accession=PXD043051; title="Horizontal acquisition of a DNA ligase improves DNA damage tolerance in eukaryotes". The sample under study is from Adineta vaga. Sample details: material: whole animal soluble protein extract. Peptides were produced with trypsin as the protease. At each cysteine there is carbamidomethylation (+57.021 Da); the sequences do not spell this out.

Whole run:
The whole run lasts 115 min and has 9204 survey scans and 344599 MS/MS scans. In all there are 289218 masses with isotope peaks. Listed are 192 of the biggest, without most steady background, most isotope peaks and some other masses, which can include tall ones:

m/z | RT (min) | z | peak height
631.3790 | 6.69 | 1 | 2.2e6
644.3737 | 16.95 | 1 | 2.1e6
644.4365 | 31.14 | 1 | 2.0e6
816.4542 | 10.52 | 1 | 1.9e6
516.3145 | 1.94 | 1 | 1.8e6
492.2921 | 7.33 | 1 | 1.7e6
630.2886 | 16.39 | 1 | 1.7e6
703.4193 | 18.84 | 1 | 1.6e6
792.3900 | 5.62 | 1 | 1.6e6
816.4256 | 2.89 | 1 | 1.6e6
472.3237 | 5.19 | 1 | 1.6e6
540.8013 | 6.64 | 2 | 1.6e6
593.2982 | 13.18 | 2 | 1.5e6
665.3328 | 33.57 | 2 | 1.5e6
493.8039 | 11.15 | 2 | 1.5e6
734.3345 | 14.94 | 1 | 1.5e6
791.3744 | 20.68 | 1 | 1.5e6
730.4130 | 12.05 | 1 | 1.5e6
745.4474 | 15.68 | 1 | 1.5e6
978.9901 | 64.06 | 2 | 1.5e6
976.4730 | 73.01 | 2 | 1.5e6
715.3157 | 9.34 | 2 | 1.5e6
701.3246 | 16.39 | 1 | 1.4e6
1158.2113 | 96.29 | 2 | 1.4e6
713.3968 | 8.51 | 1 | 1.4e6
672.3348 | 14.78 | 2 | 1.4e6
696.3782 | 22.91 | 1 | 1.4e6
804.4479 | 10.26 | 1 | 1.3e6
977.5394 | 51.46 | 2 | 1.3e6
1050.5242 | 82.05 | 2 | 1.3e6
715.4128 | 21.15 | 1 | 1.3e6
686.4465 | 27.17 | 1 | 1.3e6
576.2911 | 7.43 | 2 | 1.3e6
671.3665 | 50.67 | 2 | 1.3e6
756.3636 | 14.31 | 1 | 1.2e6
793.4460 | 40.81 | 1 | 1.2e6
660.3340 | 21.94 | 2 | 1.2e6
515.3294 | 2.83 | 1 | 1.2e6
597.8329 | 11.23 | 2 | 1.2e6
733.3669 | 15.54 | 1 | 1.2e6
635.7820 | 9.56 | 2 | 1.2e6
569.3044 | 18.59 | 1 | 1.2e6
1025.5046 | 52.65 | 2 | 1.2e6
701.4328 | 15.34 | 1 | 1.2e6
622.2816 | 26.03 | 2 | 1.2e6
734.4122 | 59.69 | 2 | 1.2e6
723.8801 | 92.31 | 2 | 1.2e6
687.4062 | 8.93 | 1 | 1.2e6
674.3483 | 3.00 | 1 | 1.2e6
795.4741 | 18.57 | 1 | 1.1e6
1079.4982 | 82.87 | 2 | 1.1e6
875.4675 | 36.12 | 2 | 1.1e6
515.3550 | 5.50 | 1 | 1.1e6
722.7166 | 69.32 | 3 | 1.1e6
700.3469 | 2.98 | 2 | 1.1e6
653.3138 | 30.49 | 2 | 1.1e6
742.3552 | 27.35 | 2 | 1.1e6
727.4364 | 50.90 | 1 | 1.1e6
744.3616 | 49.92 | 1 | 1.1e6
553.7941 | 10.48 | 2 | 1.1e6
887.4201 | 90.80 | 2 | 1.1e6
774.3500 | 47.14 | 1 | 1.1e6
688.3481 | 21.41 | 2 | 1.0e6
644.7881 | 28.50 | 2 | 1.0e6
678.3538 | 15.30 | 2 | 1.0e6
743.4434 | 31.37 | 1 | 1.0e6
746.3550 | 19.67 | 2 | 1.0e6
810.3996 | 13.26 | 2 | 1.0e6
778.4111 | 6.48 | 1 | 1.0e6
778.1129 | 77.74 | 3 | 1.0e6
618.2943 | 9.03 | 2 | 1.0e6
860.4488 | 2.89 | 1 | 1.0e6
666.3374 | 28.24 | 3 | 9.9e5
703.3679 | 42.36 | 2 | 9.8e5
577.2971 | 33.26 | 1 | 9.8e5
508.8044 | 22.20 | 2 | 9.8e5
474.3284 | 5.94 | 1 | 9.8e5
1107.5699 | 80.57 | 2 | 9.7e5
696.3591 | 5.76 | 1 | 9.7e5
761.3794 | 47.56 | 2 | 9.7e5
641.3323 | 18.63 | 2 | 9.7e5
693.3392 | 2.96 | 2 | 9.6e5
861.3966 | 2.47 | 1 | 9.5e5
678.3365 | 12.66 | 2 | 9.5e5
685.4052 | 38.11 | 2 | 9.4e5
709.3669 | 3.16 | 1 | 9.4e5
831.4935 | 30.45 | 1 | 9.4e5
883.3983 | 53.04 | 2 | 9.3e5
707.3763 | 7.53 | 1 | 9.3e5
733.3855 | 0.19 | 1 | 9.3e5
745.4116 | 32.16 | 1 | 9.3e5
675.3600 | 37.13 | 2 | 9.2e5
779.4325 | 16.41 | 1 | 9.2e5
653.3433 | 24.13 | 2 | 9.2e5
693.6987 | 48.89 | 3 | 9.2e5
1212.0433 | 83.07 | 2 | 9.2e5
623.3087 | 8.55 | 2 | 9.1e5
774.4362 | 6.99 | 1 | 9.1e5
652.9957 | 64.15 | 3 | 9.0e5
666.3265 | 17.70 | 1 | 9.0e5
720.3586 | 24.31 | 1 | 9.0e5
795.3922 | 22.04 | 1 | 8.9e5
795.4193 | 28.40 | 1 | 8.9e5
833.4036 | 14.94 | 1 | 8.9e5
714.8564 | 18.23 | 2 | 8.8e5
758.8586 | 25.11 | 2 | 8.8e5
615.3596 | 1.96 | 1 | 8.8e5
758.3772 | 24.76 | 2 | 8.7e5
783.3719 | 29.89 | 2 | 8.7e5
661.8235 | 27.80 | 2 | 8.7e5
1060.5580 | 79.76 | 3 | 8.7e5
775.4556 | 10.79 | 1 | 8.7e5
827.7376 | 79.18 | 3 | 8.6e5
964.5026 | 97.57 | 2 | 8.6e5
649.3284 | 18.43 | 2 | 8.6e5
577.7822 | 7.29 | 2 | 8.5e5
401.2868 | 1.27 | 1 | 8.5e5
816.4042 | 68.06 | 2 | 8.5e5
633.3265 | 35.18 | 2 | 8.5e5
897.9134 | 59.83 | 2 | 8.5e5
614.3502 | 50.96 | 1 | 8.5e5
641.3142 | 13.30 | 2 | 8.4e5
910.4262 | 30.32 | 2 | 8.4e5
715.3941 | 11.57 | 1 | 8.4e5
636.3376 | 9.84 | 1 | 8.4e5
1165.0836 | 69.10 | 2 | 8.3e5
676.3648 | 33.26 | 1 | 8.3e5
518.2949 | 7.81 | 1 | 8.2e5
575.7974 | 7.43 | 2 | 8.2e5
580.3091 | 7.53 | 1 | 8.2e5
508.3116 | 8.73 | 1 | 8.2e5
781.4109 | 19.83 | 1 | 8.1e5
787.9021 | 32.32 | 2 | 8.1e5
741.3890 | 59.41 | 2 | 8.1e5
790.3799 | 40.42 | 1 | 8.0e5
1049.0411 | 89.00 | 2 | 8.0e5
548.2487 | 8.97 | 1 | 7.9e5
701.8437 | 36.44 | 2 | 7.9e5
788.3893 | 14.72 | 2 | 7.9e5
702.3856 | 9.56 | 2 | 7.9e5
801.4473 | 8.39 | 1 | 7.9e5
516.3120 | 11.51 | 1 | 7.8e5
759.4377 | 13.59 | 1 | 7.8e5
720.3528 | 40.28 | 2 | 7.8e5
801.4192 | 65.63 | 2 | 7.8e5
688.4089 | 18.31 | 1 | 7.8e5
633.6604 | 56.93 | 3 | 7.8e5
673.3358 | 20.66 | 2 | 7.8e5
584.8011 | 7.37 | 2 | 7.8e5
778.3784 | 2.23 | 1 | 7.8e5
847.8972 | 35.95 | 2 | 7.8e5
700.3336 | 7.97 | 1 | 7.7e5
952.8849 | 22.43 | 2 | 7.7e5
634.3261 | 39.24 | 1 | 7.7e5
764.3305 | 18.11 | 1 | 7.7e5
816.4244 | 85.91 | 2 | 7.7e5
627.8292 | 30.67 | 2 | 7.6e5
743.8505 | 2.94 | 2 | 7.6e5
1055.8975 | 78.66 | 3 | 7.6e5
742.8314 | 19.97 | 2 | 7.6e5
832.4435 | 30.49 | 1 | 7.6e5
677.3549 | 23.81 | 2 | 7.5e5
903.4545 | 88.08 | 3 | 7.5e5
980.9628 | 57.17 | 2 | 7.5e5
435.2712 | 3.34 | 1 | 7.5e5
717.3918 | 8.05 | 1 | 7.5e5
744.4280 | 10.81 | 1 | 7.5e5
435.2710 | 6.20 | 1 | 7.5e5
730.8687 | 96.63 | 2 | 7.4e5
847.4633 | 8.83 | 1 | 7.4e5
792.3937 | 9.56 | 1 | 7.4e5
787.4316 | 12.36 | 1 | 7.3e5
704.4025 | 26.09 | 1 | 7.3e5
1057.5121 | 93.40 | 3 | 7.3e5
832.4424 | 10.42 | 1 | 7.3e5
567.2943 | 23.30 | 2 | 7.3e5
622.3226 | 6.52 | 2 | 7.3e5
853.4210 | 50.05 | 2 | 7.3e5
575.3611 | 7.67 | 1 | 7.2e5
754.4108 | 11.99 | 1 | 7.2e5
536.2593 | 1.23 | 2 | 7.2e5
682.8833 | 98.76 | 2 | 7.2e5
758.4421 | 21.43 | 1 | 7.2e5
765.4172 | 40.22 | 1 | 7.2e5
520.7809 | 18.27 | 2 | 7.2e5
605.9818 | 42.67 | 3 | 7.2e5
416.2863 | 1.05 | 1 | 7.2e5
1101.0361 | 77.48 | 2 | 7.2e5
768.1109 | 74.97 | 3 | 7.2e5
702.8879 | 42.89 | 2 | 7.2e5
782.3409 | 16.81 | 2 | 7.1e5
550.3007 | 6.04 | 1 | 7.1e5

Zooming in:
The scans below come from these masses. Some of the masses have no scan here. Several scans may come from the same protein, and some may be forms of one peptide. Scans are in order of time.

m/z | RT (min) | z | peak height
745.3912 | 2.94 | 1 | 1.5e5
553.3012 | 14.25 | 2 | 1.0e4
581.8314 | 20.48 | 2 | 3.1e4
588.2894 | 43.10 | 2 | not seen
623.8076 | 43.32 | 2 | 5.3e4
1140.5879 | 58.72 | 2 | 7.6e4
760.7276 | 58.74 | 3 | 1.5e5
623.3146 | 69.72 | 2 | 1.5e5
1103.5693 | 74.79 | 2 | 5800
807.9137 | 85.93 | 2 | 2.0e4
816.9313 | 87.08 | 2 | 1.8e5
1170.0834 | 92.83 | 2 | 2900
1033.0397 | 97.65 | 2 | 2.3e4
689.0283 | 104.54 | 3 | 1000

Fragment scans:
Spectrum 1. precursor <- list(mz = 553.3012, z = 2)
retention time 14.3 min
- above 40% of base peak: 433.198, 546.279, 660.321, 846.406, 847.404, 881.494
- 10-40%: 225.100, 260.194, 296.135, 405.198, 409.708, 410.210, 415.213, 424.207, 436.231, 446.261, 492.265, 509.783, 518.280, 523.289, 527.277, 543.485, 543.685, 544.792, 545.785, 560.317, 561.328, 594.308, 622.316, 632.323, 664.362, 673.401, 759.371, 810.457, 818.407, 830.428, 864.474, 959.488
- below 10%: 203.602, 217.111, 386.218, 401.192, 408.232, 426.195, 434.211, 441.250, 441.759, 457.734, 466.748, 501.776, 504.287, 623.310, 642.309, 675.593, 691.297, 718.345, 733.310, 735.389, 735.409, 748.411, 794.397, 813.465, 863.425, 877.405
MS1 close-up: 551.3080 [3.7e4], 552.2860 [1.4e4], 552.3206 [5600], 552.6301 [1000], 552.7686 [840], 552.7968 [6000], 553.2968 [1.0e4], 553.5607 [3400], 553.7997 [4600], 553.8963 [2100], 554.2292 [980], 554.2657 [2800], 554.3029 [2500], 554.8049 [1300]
Peaks accounted for: 260.194: y2 +LK | 560.317: y4 +NW | 673.401: y5 +I | 810.457: y6 +H | 881.494: y7 +A | 441.250: y7++ | 509.783: y8++ +H | 225.100: b2 +SH | 296.135: b3 +A | 433.198: b4 +H | 546.279: b5 +I | 660.321: b6 +N | 846.406: b7 +W | 959.488: b8 +L | 864.474: y7-NH3 | 642.309: b6-H2O | 405.198: a4 | 518.280: a5 | 632.323: a6 | 818.407: a7 | 544.792: prec-NH3++ | 436.231: int. AHIN | 847.404: b7 isotope
Likeliest peptide: SHAHINWLK (99%)

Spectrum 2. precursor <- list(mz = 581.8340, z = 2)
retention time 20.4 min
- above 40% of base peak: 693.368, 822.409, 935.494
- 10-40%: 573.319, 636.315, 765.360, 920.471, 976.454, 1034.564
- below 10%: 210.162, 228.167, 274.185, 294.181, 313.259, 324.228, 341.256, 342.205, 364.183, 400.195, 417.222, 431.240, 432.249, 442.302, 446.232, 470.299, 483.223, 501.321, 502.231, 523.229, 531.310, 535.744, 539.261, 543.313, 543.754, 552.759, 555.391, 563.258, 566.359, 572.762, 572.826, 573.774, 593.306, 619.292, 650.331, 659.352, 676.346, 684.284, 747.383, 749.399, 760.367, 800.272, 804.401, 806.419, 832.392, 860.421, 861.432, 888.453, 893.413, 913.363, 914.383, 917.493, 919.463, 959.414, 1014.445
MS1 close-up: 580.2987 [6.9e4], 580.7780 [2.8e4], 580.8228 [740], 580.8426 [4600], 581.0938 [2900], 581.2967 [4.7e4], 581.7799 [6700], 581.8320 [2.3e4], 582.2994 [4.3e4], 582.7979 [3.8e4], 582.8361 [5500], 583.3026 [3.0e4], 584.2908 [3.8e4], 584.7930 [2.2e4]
Peaks accounted for: 417.222: y3 +NQR | 693.368: y5 +IY | 822.409: y6 +E | 935.494: y7 +L | 1034.564: y8 +V | 228.167: b2 +KV | 341.256: b3 +L | 470.299: b4 +E | 400.195: y3-NH3 | 563.258: y4-NH3 | 676.346: y5-NH3 | 804.401: y6-H2O | 917.493: y7-H2O | 210.162: b2-H2O | 324.228: b3-NH3 | 566.359: b5-NH3 | 313.259: a3 | 442.302: a4 | 572.826: prec-H2O++ | 573.319: prec-NH3++ | 342.205: int. VLE
Likeliest peptide: KVLEIYNQR (99%)
Apparently also in the isolation window: NENGLLTCSR, charge 2, m/z 582.28; its peaks: 523.229: y4 | 636.315: y5 | 749.399: y6 | 806.419: y7

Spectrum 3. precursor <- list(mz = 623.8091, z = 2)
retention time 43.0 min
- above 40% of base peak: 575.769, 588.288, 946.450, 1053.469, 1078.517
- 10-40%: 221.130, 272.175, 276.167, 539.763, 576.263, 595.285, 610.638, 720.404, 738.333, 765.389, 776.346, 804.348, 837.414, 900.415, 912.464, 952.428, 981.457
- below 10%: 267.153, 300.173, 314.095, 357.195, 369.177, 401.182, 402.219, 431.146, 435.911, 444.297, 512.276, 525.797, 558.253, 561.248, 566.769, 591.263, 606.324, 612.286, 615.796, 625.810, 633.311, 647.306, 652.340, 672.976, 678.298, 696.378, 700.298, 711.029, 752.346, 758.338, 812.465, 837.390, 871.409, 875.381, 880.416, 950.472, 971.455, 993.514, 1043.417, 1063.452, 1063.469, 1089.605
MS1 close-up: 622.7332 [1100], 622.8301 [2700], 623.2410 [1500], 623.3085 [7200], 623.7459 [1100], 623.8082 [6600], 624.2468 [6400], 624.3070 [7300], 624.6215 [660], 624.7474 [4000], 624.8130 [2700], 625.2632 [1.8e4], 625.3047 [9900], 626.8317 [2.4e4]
Peaks accounted for: 276.167: y2 +TR | 595.285: y5 +FGD | 765.389: y7 +GL | 880.416: y8 +D | 981.457: y9 +T | 1078.517: y10 +P | 539.763: y10++ | 588.288: y11++ +P | 971.455: b10
Likeliest peptide: APPTDGLFGDTR (99%)

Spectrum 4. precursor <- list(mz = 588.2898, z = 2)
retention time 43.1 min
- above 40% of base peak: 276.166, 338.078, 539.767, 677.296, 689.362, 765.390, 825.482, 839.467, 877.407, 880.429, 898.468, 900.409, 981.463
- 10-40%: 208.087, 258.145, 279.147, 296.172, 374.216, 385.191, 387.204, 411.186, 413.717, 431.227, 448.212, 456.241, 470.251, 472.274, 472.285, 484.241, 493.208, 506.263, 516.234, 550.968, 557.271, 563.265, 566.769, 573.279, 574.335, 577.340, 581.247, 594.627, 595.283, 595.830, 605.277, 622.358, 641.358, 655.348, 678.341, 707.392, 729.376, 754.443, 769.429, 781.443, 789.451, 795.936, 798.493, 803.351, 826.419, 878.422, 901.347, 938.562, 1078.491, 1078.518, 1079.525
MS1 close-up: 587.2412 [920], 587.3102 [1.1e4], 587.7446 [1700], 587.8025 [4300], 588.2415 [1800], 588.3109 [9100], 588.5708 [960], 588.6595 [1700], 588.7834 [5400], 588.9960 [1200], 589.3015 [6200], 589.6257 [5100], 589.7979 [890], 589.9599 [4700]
Against scan 3, this peptide measures about 71.04 Da lighter. Recurring here: that scan's y2, y5, y7, y9, y10 and y10++. Moved by the same mass: scan 3's b10 to 900.409 (b9 here).
Peaks accounted for: 276.166: y2 +TR | 448.212: y4 +GD | 595.283: y5 +F | 765.390: y7 +GL | 981.463: y9 +TD | 1078.518: y10 +P | 539.767: y10++ | 411.186: b4 | 900.409: b9 | 484.241: int. PTDGL
Likeliest peptide: PPTDGLFGDTR (99%)

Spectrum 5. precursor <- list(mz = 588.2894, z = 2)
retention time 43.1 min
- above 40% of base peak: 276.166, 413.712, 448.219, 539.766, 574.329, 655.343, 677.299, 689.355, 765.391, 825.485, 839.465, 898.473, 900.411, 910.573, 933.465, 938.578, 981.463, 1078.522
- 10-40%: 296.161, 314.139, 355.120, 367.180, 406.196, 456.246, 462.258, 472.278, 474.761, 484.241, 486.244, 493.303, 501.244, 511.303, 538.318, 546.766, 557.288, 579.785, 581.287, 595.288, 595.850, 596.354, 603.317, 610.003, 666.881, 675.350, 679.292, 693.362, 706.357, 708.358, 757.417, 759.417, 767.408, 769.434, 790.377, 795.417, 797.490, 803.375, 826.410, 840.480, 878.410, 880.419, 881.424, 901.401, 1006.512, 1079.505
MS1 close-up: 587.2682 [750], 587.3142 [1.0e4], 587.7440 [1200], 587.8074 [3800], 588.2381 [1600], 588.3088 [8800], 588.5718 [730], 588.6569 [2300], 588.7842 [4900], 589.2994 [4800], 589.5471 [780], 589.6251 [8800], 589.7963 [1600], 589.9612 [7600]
Same precursor as scan 4 and at about the same time. The peaks in common include that scan's b9, y2, y4, y5, y7, y9, y10 and y10++.
Peaks accounted for: 276.166: y2 +TR | 448.219: y4 +GD | 595.288: y5 +F | 708.358: y6 +L | 765.391: y7 +G | 880.419: y8 +D | 981.463: y9 +T | 1078.522: y10 +P | 539.766: y10++ | 296.161: b3 +PPT | 581.287: b6 +DGL | 900.411: b9 +FGD | 579.785: prec-NH3++ | 484.241: int. PTDGL | 881.424: y8 isotope
Likeliest peptide: PPTDGLFGDTR (99%)

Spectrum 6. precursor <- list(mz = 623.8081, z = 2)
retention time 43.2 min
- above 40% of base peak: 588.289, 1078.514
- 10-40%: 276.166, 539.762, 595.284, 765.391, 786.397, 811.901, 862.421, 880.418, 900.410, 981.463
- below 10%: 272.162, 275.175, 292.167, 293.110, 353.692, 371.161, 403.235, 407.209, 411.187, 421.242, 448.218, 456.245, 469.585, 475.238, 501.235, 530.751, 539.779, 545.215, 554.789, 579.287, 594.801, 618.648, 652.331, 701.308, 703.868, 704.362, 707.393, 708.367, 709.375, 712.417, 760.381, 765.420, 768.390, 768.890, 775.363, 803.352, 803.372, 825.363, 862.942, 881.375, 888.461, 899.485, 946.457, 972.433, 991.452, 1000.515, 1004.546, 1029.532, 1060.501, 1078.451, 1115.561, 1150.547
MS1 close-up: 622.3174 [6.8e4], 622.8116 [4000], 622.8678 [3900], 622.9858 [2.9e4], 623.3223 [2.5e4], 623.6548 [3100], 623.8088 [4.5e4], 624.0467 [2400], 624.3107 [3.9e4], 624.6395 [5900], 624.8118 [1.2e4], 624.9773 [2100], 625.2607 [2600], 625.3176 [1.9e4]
Same precursor as scan 3 and at about the same time. Shared peaks include scan 3's y2, y5, y7, y8, y9, y10, y10++ and y11++.
Peaks accounted for: 276.166: y2 +TR | 448.218: y4 +GD | 595.284: y5 +F | 708.367: y6 +L | 765.391: y7 +G | 880.418: y8 +D | 981.463: y9 +T | 1078.514: y10 +P | 539.762: y10++ | 588.289: y11++ +P | 652.331: b7 | 1060.501: y10-H2O | 530.751: y10-H2O++ | 579.287: y11-H2O++ | 411.187: int. PPTD
Likeliest peptide: APPTDGLFGDTR (99%)

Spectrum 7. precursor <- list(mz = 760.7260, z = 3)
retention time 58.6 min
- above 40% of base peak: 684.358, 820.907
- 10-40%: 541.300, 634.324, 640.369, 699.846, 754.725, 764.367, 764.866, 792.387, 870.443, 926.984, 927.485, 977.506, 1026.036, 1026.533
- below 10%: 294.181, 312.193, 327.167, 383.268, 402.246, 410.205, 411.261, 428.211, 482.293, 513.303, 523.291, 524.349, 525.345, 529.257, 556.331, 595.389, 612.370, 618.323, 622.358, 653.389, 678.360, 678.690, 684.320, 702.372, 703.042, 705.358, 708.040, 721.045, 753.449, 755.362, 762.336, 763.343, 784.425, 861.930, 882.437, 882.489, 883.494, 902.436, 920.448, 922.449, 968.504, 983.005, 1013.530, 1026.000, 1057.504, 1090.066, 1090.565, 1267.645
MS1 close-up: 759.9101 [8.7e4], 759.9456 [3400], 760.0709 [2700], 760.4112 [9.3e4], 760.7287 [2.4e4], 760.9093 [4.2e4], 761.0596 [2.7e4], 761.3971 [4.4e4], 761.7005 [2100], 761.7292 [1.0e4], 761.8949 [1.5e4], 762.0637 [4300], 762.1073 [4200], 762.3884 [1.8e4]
Peaks accounted for: 402.246: y3 +VQR | 1057.504: y9 | 529.257: y9++ | 1267.645: y11 +PI | 634.324: y11++ | 699.846: y12++ +M | 764.367: y13++ +E | 820.907: y14++ +I | 870.443: y15++ +V | 926.984: y16++ +L | 977.506: y17++ +T | 1026.036: y18++ +P | 684.358: y18+++ | 708.040: y19+++ +A | 1090.066: y20++ +G | 327.167: b4 | 428.211: b5 +T | 541.300: b6 +L | 640.369: b7 +V | 753.449: b8 +I | 882.489: b9 +E | 1013.530: b10 +M | 755.362: y13-H2O++ | 861.930: y15-NH3++ | 968.504: y17-H2O++ | 410.205: b5-H2O | 523.291: b6-H2O | 622.358: b7-H2O | 513.303: a6 | 612.370: a7 | 754.725: prec-H2O+++ | 294.181: int. PTL-H2O | 312.193: int. PTL | 411.261: int. PTLV | 524.349: int. PTLVI | 653.389: int. PTLVIE | 764.866: y13++ isotope | 883.494: b9 isotope | 927.485: y16++ isotope | 1026.533: y18++ isotope | 1090.565: y20++ isotope
Likeliest peptide: TGAPTLVIEMPIH[Oxidation]QSSAEVQR (99%)

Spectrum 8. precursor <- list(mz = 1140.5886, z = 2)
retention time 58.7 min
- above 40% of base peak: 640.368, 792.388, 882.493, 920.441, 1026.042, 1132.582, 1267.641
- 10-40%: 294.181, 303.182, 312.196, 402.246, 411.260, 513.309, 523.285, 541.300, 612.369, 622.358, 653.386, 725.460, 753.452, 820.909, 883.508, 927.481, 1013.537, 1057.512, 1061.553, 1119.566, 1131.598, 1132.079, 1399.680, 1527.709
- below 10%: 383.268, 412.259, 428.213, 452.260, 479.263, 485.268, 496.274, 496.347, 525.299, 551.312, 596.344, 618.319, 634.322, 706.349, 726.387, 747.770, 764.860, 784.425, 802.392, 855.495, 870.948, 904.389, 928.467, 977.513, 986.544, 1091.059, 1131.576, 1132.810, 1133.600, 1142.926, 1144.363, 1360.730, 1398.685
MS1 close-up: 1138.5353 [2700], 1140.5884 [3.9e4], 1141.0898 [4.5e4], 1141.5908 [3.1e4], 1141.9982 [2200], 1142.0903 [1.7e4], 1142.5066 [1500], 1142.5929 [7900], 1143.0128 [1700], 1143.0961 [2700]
The same neutral mass as scan 7, at another charge and at about the same time. The peaks in common include scan 7's b10, y3, y9, y11, y11++, y14++, y17++ and y18++.
Peaks accounted for: 303.182: y2 +QR | 402.246: y3 +V | 1057.512: y9 | 1267.641: y11 +PI | 634.322: y11++ | 1398.685: y12 +M | 1527.709: y13 +E | 820.909: y14++ +I | 977.513: y17++ +TLV | 1026.042: y18++ +P | 1061.553: y19++ +A | 428.213: b5 | 541.300: b6 +L | 640.368: b7 +V | 753.452: b8 +I | 882.493: b9 +E | 1013.537: b10 +M | 523.285: b6-H2O | 622.358: b7-H2O | 612.369: a7 | 725.460: a8 | 1131.576: prec-H2O++ | 1132.079: prec-NH3++ | 411.260: int. PTLV | 653.386: int. PTLVIE | 1132.582: prec-NH3++ isotope
Likeliest peptide: TGAPTLVIEMPIH[Oxidation]QSSAEVQR (98%)

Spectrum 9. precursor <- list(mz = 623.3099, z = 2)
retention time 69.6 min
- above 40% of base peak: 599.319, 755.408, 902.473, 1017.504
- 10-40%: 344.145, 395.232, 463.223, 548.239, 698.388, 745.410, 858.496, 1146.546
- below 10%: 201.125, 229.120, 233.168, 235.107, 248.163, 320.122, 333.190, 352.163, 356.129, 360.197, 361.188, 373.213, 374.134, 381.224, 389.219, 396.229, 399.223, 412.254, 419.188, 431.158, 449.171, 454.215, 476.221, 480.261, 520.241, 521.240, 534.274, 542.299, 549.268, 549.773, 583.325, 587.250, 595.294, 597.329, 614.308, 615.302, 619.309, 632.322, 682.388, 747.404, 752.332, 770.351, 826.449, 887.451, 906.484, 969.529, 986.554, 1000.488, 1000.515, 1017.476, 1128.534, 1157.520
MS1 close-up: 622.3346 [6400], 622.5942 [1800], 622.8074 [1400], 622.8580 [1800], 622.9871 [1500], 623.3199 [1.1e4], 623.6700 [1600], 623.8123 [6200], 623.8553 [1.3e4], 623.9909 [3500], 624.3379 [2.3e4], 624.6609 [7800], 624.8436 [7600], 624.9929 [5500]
Peaks accounted for: 248.163: y2 +TK | 395.232: y3 +F | 542.299: y4 +F | 599.319: y5 +G | 698.388: y6 +V | 755.408: y7 +G | 902.473: y8 +F | 1017.504: y9 +D | 1146.546: y10 +E | 229.120: b2 +VE | 344.145: b3 +D | 548.239: b5 +FG | 1000.488: y9-NH3 | 1128.534: y10-H2O | 201.125: a2 | 520.241: a5 | 614.308: prec-H2O++ | 320.122: int. DFG | 352.163: int. GFF | 361.188: int. FGVG
Likeliest peptide: VEDFGVGFFTK (99%)

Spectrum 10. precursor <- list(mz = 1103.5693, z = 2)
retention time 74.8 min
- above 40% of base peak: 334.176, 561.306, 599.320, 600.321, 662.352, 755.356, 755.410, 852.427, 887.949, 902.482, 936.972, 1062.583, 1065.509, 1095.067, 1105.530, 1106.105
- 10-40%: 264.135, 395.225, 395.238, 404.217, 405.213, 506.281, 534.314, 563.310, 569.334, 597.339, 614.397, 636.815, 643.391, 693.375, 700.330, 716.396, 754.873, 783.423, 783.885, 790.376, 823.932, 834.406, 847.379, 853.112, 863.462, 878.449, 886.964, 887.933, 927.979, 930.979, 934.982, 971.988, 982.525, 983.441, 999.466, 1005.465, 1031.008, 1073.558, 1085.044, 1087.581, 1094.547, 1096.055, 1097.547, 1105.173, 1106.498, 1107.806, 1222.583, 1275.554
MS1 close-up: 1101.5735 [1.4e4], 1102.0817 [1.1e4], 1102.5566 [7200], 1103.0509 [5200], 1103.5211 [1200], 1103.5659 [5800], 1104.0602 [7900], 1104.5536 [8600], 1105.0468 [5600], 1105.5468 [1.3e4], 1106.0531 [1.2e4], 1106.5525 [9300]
Against scan 9, this peptide measures about 960.52 Da heavier. Shared peaks include scan 9's y3, y5, y7 and y8.
Peaks accounted for: 395.225: y3 +FTK | 599.320: y5 +GF | 755.410: y7 +GV | 902.482: y8 +F | 936.972: y18++ | 334.176: b3 +GYL | 561.306: b6 +VAG | 662.352: b7 +T | 754.873: b15++ | 878.449: y17-H2O++ | 927.979: y18-H2O++
Likeliest peptide: GYLVAGTGNKVEDFGVGFFTK (90%)

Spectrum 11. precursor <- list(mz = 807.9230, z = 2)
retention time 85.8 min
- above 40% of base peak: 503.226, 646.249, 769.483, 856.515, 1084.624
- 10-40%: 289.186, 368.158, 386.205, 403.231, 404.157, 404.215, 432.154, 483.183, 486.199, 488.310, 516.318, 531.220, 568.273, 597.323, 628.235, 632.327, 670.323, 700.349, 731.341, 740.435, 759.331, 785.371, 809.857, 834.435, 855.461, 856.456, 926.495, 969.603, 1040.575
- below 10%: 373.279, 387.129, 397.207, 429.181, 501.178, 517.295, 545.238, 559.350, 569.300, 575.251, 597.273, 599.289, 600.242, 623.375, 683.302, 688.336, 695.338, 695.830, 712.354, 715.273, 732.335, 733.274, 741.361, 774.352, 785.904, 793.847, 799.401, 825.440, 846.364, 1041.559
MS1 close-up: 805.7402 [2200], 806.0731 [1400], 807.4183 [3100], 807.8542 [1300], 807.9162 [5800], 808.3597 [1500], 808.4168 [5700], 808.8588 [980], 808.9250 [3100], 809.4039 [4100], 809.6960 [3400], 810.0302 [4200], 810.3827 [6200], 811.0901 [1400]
Peaks accounted for: 373.279: y3 +LLK | 488.310: y4 +D | 559.350: y5 +A | 769.483: y7 +PI | 856.515: y8 +S | 969.603: y9 +I | 1084.624: y10 +D | 432.154: b5 | 531.220: b6 +V | 646.249: b7 +D | 759.331: b8 +I | 846.364: b9 +S | 628.235: b7-H2O | 404.157: a5 | 503.226: a6 | 731.341: a8 | 397.207: int. PIAD | 623.375: int. PIADLL
Likeliest peptide: YGD[Dehydrated]GGVDISPIADLLK (80%)

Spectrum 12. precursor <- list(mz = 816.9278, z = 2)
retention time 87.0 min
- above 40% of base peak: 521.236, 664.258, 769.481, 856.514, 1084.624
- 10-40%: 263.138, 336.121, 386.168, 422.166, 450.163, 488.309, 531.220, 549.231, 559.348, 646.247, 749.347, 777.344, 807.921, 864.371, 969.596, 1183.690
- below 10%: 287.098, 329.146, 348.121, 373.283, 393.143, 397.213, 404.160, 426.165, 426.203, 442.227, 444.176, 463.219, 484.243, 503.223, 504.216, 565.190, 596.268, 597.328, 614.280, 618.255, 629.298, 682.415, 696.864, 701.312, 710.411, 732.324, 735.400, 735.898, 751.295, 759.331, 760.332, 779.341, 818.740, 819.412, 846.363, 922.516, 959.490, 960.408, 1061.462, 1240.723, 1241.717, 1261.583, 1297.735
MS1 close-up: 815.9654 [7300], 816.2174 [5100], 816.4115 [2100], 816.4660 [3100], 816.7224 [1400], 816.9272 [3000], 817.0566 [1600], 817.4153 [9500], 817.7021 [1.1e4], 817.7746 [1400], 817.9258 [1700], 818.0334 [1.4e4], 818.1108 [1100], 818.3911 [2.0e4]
Peaks accounted for: 373.283: y3 +LLK | 488.309: y4 +D | 559.348: y5 +A | 769.481: y7 +PI | 856.514: y8 +S | 969.596: y9 +I | 1084.624: y10 +D | 1183.690: y11 +V | 1240.723: y12 +G | 1297.735: y13 +G | 735.400: y15++ +GD | 336.121: b3 +YGD | 393.143: b4 +G | 450.163: b5 +G | 549.231: b6 +V | 664.258: b7 +D | 777.344: b8 +I | 864.371: b9 +S | 531.220: b6-H2O | 646.247: b7-H2O | 759.331: b8-H2O | 846.363: b9-H2O | 422.166: a5 | 521.236: a6 | 749.347: a8 | 807.921: prec-H2O++ | 287.098: int. GDGG | 329.146: int. DGGV | 735.898: y15++ isotope | 1241.717: y12 isotope
Likeliest peptide: YGDGGVDISPIADLLK (99%)

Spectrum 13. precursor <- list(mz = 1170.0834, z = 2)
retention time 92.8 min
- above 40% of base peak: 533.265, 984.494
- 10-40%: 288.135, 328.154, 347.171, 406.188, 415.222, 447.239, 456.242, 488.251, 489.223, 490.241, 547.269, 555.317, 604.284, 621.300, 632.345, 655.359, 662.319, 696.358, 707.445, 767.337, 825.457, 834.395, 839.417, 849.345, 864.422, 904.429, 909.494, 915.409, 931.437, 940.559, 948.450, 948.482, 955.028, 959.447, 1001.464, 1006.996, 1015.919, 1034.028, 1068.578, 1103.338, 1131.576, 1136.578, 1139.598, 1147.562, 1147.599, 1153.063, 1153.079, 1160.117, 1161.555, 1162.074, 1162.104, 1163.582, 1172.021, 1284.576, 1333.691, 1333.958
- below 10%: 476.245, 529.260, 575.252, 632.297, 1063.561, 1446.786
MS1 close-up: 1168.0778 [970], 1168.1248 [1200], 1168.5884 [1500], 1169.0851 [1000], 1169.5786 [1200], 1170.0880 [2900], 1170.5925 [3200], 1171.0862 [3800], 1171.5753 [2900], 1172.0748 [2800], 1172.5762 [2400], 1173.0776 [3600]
Peaks accounted for: 476.245: y5 | 533.265: y6 +G | 632.345: y7 +V | 1136.578: y11 | 621.300: b5 | 931.437: b7 +YF | 604.284: b5-NH3 | 767.337: b6-NH3
Likeliest peptide: MVNLYYFASINNYLVGGTGNK selected as M+1 (80%)

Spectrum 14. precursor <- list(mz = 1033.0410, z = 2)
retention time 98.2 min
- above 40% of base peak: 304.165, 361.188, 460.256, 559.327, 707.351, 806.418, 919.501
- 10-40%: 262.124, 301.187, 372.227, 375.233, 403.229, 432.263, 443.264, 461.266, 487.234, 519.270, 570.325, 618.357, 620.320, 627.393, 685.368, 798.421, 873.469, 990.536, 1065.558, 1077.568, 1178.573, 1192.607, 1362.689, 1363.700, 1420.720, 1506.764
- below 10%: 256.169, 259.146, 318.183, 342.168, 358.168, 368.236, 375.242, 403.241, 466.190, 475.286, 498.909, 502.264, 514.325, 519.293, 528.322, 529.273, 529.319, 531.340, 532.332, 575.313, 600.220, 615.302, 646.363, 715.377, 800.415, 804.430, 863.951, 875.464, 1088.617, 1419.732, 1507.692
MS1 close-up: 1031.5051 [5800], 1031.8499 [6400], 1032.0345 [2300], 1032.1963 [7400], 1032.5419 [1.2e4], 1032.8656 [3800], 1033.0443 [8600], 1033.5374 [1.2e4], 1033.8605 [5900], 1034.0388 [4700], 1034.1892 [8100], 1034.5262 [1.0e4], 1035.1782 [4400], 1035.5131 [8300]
Peaks accounted for: 519.270: y4 | 620.320: y5 +T | 707.351: y6 +S | 806.418: y7 +V | 919.501: y8 +L | 990.536: y9 +A | 1077.568: y10 +S | 1192.607: y11 +D | 1362.689: y13 +GI | 1419.732: y14 +G | 1506.764: y15 +S | 304.165: b3 +GFV | 403.229: b4 +V | 460.256: b5 +G | 559.327: b6 +V | 646.363: b7 +S | 873.469: b10 +GGI | 685.368: b8-H2O | 432.263: a5 | 618.357: a7 | 1363.700: y13 isotope
Likeliest peptide: GFVVGVSGGIDSALVSTLCAR (99%)

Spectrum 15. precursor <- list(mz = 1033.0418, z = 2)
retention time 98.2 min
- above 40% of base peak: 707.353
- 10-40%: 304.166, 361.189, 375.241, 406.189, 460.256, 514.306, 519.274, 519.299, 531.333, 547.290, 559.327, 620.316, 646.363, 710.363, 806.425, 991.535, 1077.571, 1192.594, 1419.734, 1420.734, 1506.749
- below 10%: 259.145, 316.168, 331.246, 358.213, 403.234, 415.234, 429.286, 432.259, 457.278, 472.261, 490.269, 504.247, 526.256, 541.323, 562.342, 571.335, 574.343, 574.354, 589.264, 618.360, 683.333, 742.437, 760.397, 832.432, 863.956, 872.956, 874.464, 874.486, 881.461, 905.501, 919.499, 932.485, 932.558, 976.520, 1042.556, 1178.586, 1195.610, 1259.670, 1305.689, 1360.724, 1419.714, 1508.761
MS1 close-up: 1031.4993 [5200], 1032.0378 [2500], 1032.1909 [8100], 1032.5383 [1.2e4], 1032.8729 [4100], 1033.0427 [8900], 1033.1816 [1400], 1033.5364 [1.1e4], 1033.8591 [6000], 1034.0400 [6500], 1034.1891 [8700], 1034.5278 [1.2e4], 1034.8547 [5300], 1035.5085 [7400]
Same precursor as scan 14 and at about the same time. Recurring here: that scan's y5, y6, y7, y8, y10, y11, y14 and y15.
Peaks accounted for: 406.189: y3 +CAR | 519.274: y4 +L | 620.316: y5 +T | 707.353: y6 +S | 806.425: y7 +V | 919.499: y8 +L | 1077.571: y10 +SA | 1192.594: y11 +D | 1305.689: y12 +I | 1419.734: y14 +GG | 710.363: y14++ | 1506.749: y15 +S | 881.461: y18++ +VGV | 304.166: b3 +GFV | 403.234: b4 +V | 460.256: b5 +G | 559.327: b6 +V | 646.363: b7 +S | 760.397: b9 +GG | 1259.670: b14 | 872.956: y18-NH3++ | 541.323: b6-H2O | 375.241: a4 | 432.259: a5 | 531.333: a6 | 618.360: a7 | 1420.734: y14 isotope
Likeliest peptide: GFVVGVSGGIDSALVSTLCAR (99%)

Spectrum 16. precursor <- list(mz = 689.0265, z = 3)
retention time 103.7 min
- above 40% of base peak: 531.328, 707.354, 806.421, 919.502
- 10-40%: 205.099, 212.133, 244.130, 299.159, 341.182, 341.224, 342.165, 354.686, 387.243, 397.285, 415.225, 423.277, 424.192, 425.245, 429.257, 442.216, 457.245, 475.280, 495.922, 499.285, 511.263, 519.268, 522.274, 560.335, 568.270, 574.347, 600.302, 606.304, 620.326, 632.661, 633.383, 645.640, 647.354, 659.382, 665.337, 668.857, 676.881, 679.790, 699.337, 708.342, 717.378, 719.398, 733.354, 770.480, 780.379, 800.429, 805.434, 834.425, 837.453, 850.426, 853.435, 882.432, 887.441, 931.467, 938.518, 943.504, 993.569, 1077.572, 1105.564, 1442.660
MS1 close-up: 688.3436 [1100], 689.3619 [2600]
Same neutral mass as scan 14, in a different charge state, but 6 min later. Recurring here: that scan's y4, y5, y6, y7, y8 and y10.
Peaks accounted for: 519.268: y4 | 620.326: y5 +T | 707.354: y6 +S | 806.421: y7 +V | 919.502: y8 +L | 1077.572: y10 +SA | 205.099: b2 +GF | 244.130: int. GVS
Likeliest peptide: GFVVGVSGGIDSALVSTLCAR (90%)

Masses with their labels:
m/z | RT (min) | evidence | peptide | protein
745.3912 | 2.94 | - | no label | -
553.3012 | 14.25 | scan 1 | SHAHINWLK | a variant or close relative of NAD/GMP synthase domain-containing protein (A0A816E5R7)
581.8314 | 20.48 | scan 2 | KVLEIYNQR | NAD/GMP synthase domain-containing protein (A0A816E5R7)
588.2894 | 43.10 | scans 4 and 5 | PPTDGLFGDTR | NAD/GMP synthase domain-containing protein (A0A816E5R7)
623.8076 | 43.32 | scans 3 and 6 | APPTDGLFGDTR | NAD/GMP synthase domain-containing protein (A0A816E5R7)
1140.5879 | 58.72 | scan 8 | TGAPTLVIEMPIH[Oxidation]QSSAEVQR | NAD/GMP synthase domain-containing protein (A0A816E5R7)
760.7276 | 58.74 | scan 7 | TGAPTLVIEMPIH[Oxidation]QSSAEVQR | NAD/GMP synthase domain-containing protein (A0A816E5R7)
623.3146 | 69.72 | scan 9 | VEDFGVGFFTK | NAD/GMP synthase domain-containing protein (A0A816E5R7)
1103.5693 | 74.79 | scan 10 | GYLVAGTGNKVEDFGVGFFTK | NAD/GMP synthase domain-containing protein (A0A816E5R7)
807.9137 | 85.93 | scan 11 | YGD[Dehydrated]GGVDISPIADLLK (uncertain) | NAD/GMP synthase domain-containing protein (A0A816E5R7), if the peptide is right
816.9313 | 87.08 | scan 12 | YGDGGVDISPIADLLK | NAD/GMP synthase domain-containing protein (A0A816E5R7)
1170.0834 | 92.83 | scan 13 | MVNLYYFASINNYLVGGTGNK selected as M+1 (uncertain) | a variant or close relative of NAD/GMP synthase domain-containing protein (A0A816E5R7), if the peptide is right
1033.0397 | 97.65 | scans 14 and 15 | GFVVGVSGGIDSALVSTLCAR | NAD/GMP synthase domain-containing protein (A0A816E5R7)
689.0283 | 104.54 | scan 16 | GFVVGVSGGIDSALVSTLCAR | NAD/GMP synthase domain-containing protein (A0A816E5R7)

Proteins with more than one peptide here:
- Scans 1, 2, 3, 4, 5, 6, 7, 8, 9, 10, 12, 14, 15 and 16: 9 peptides of NAD/GMP synthase domain-containing protein (XAT740_LOCUS54466, A0A816E5R7, Adineta ricciae) or of its close relatives. Scans 11 and 13 may belong here too.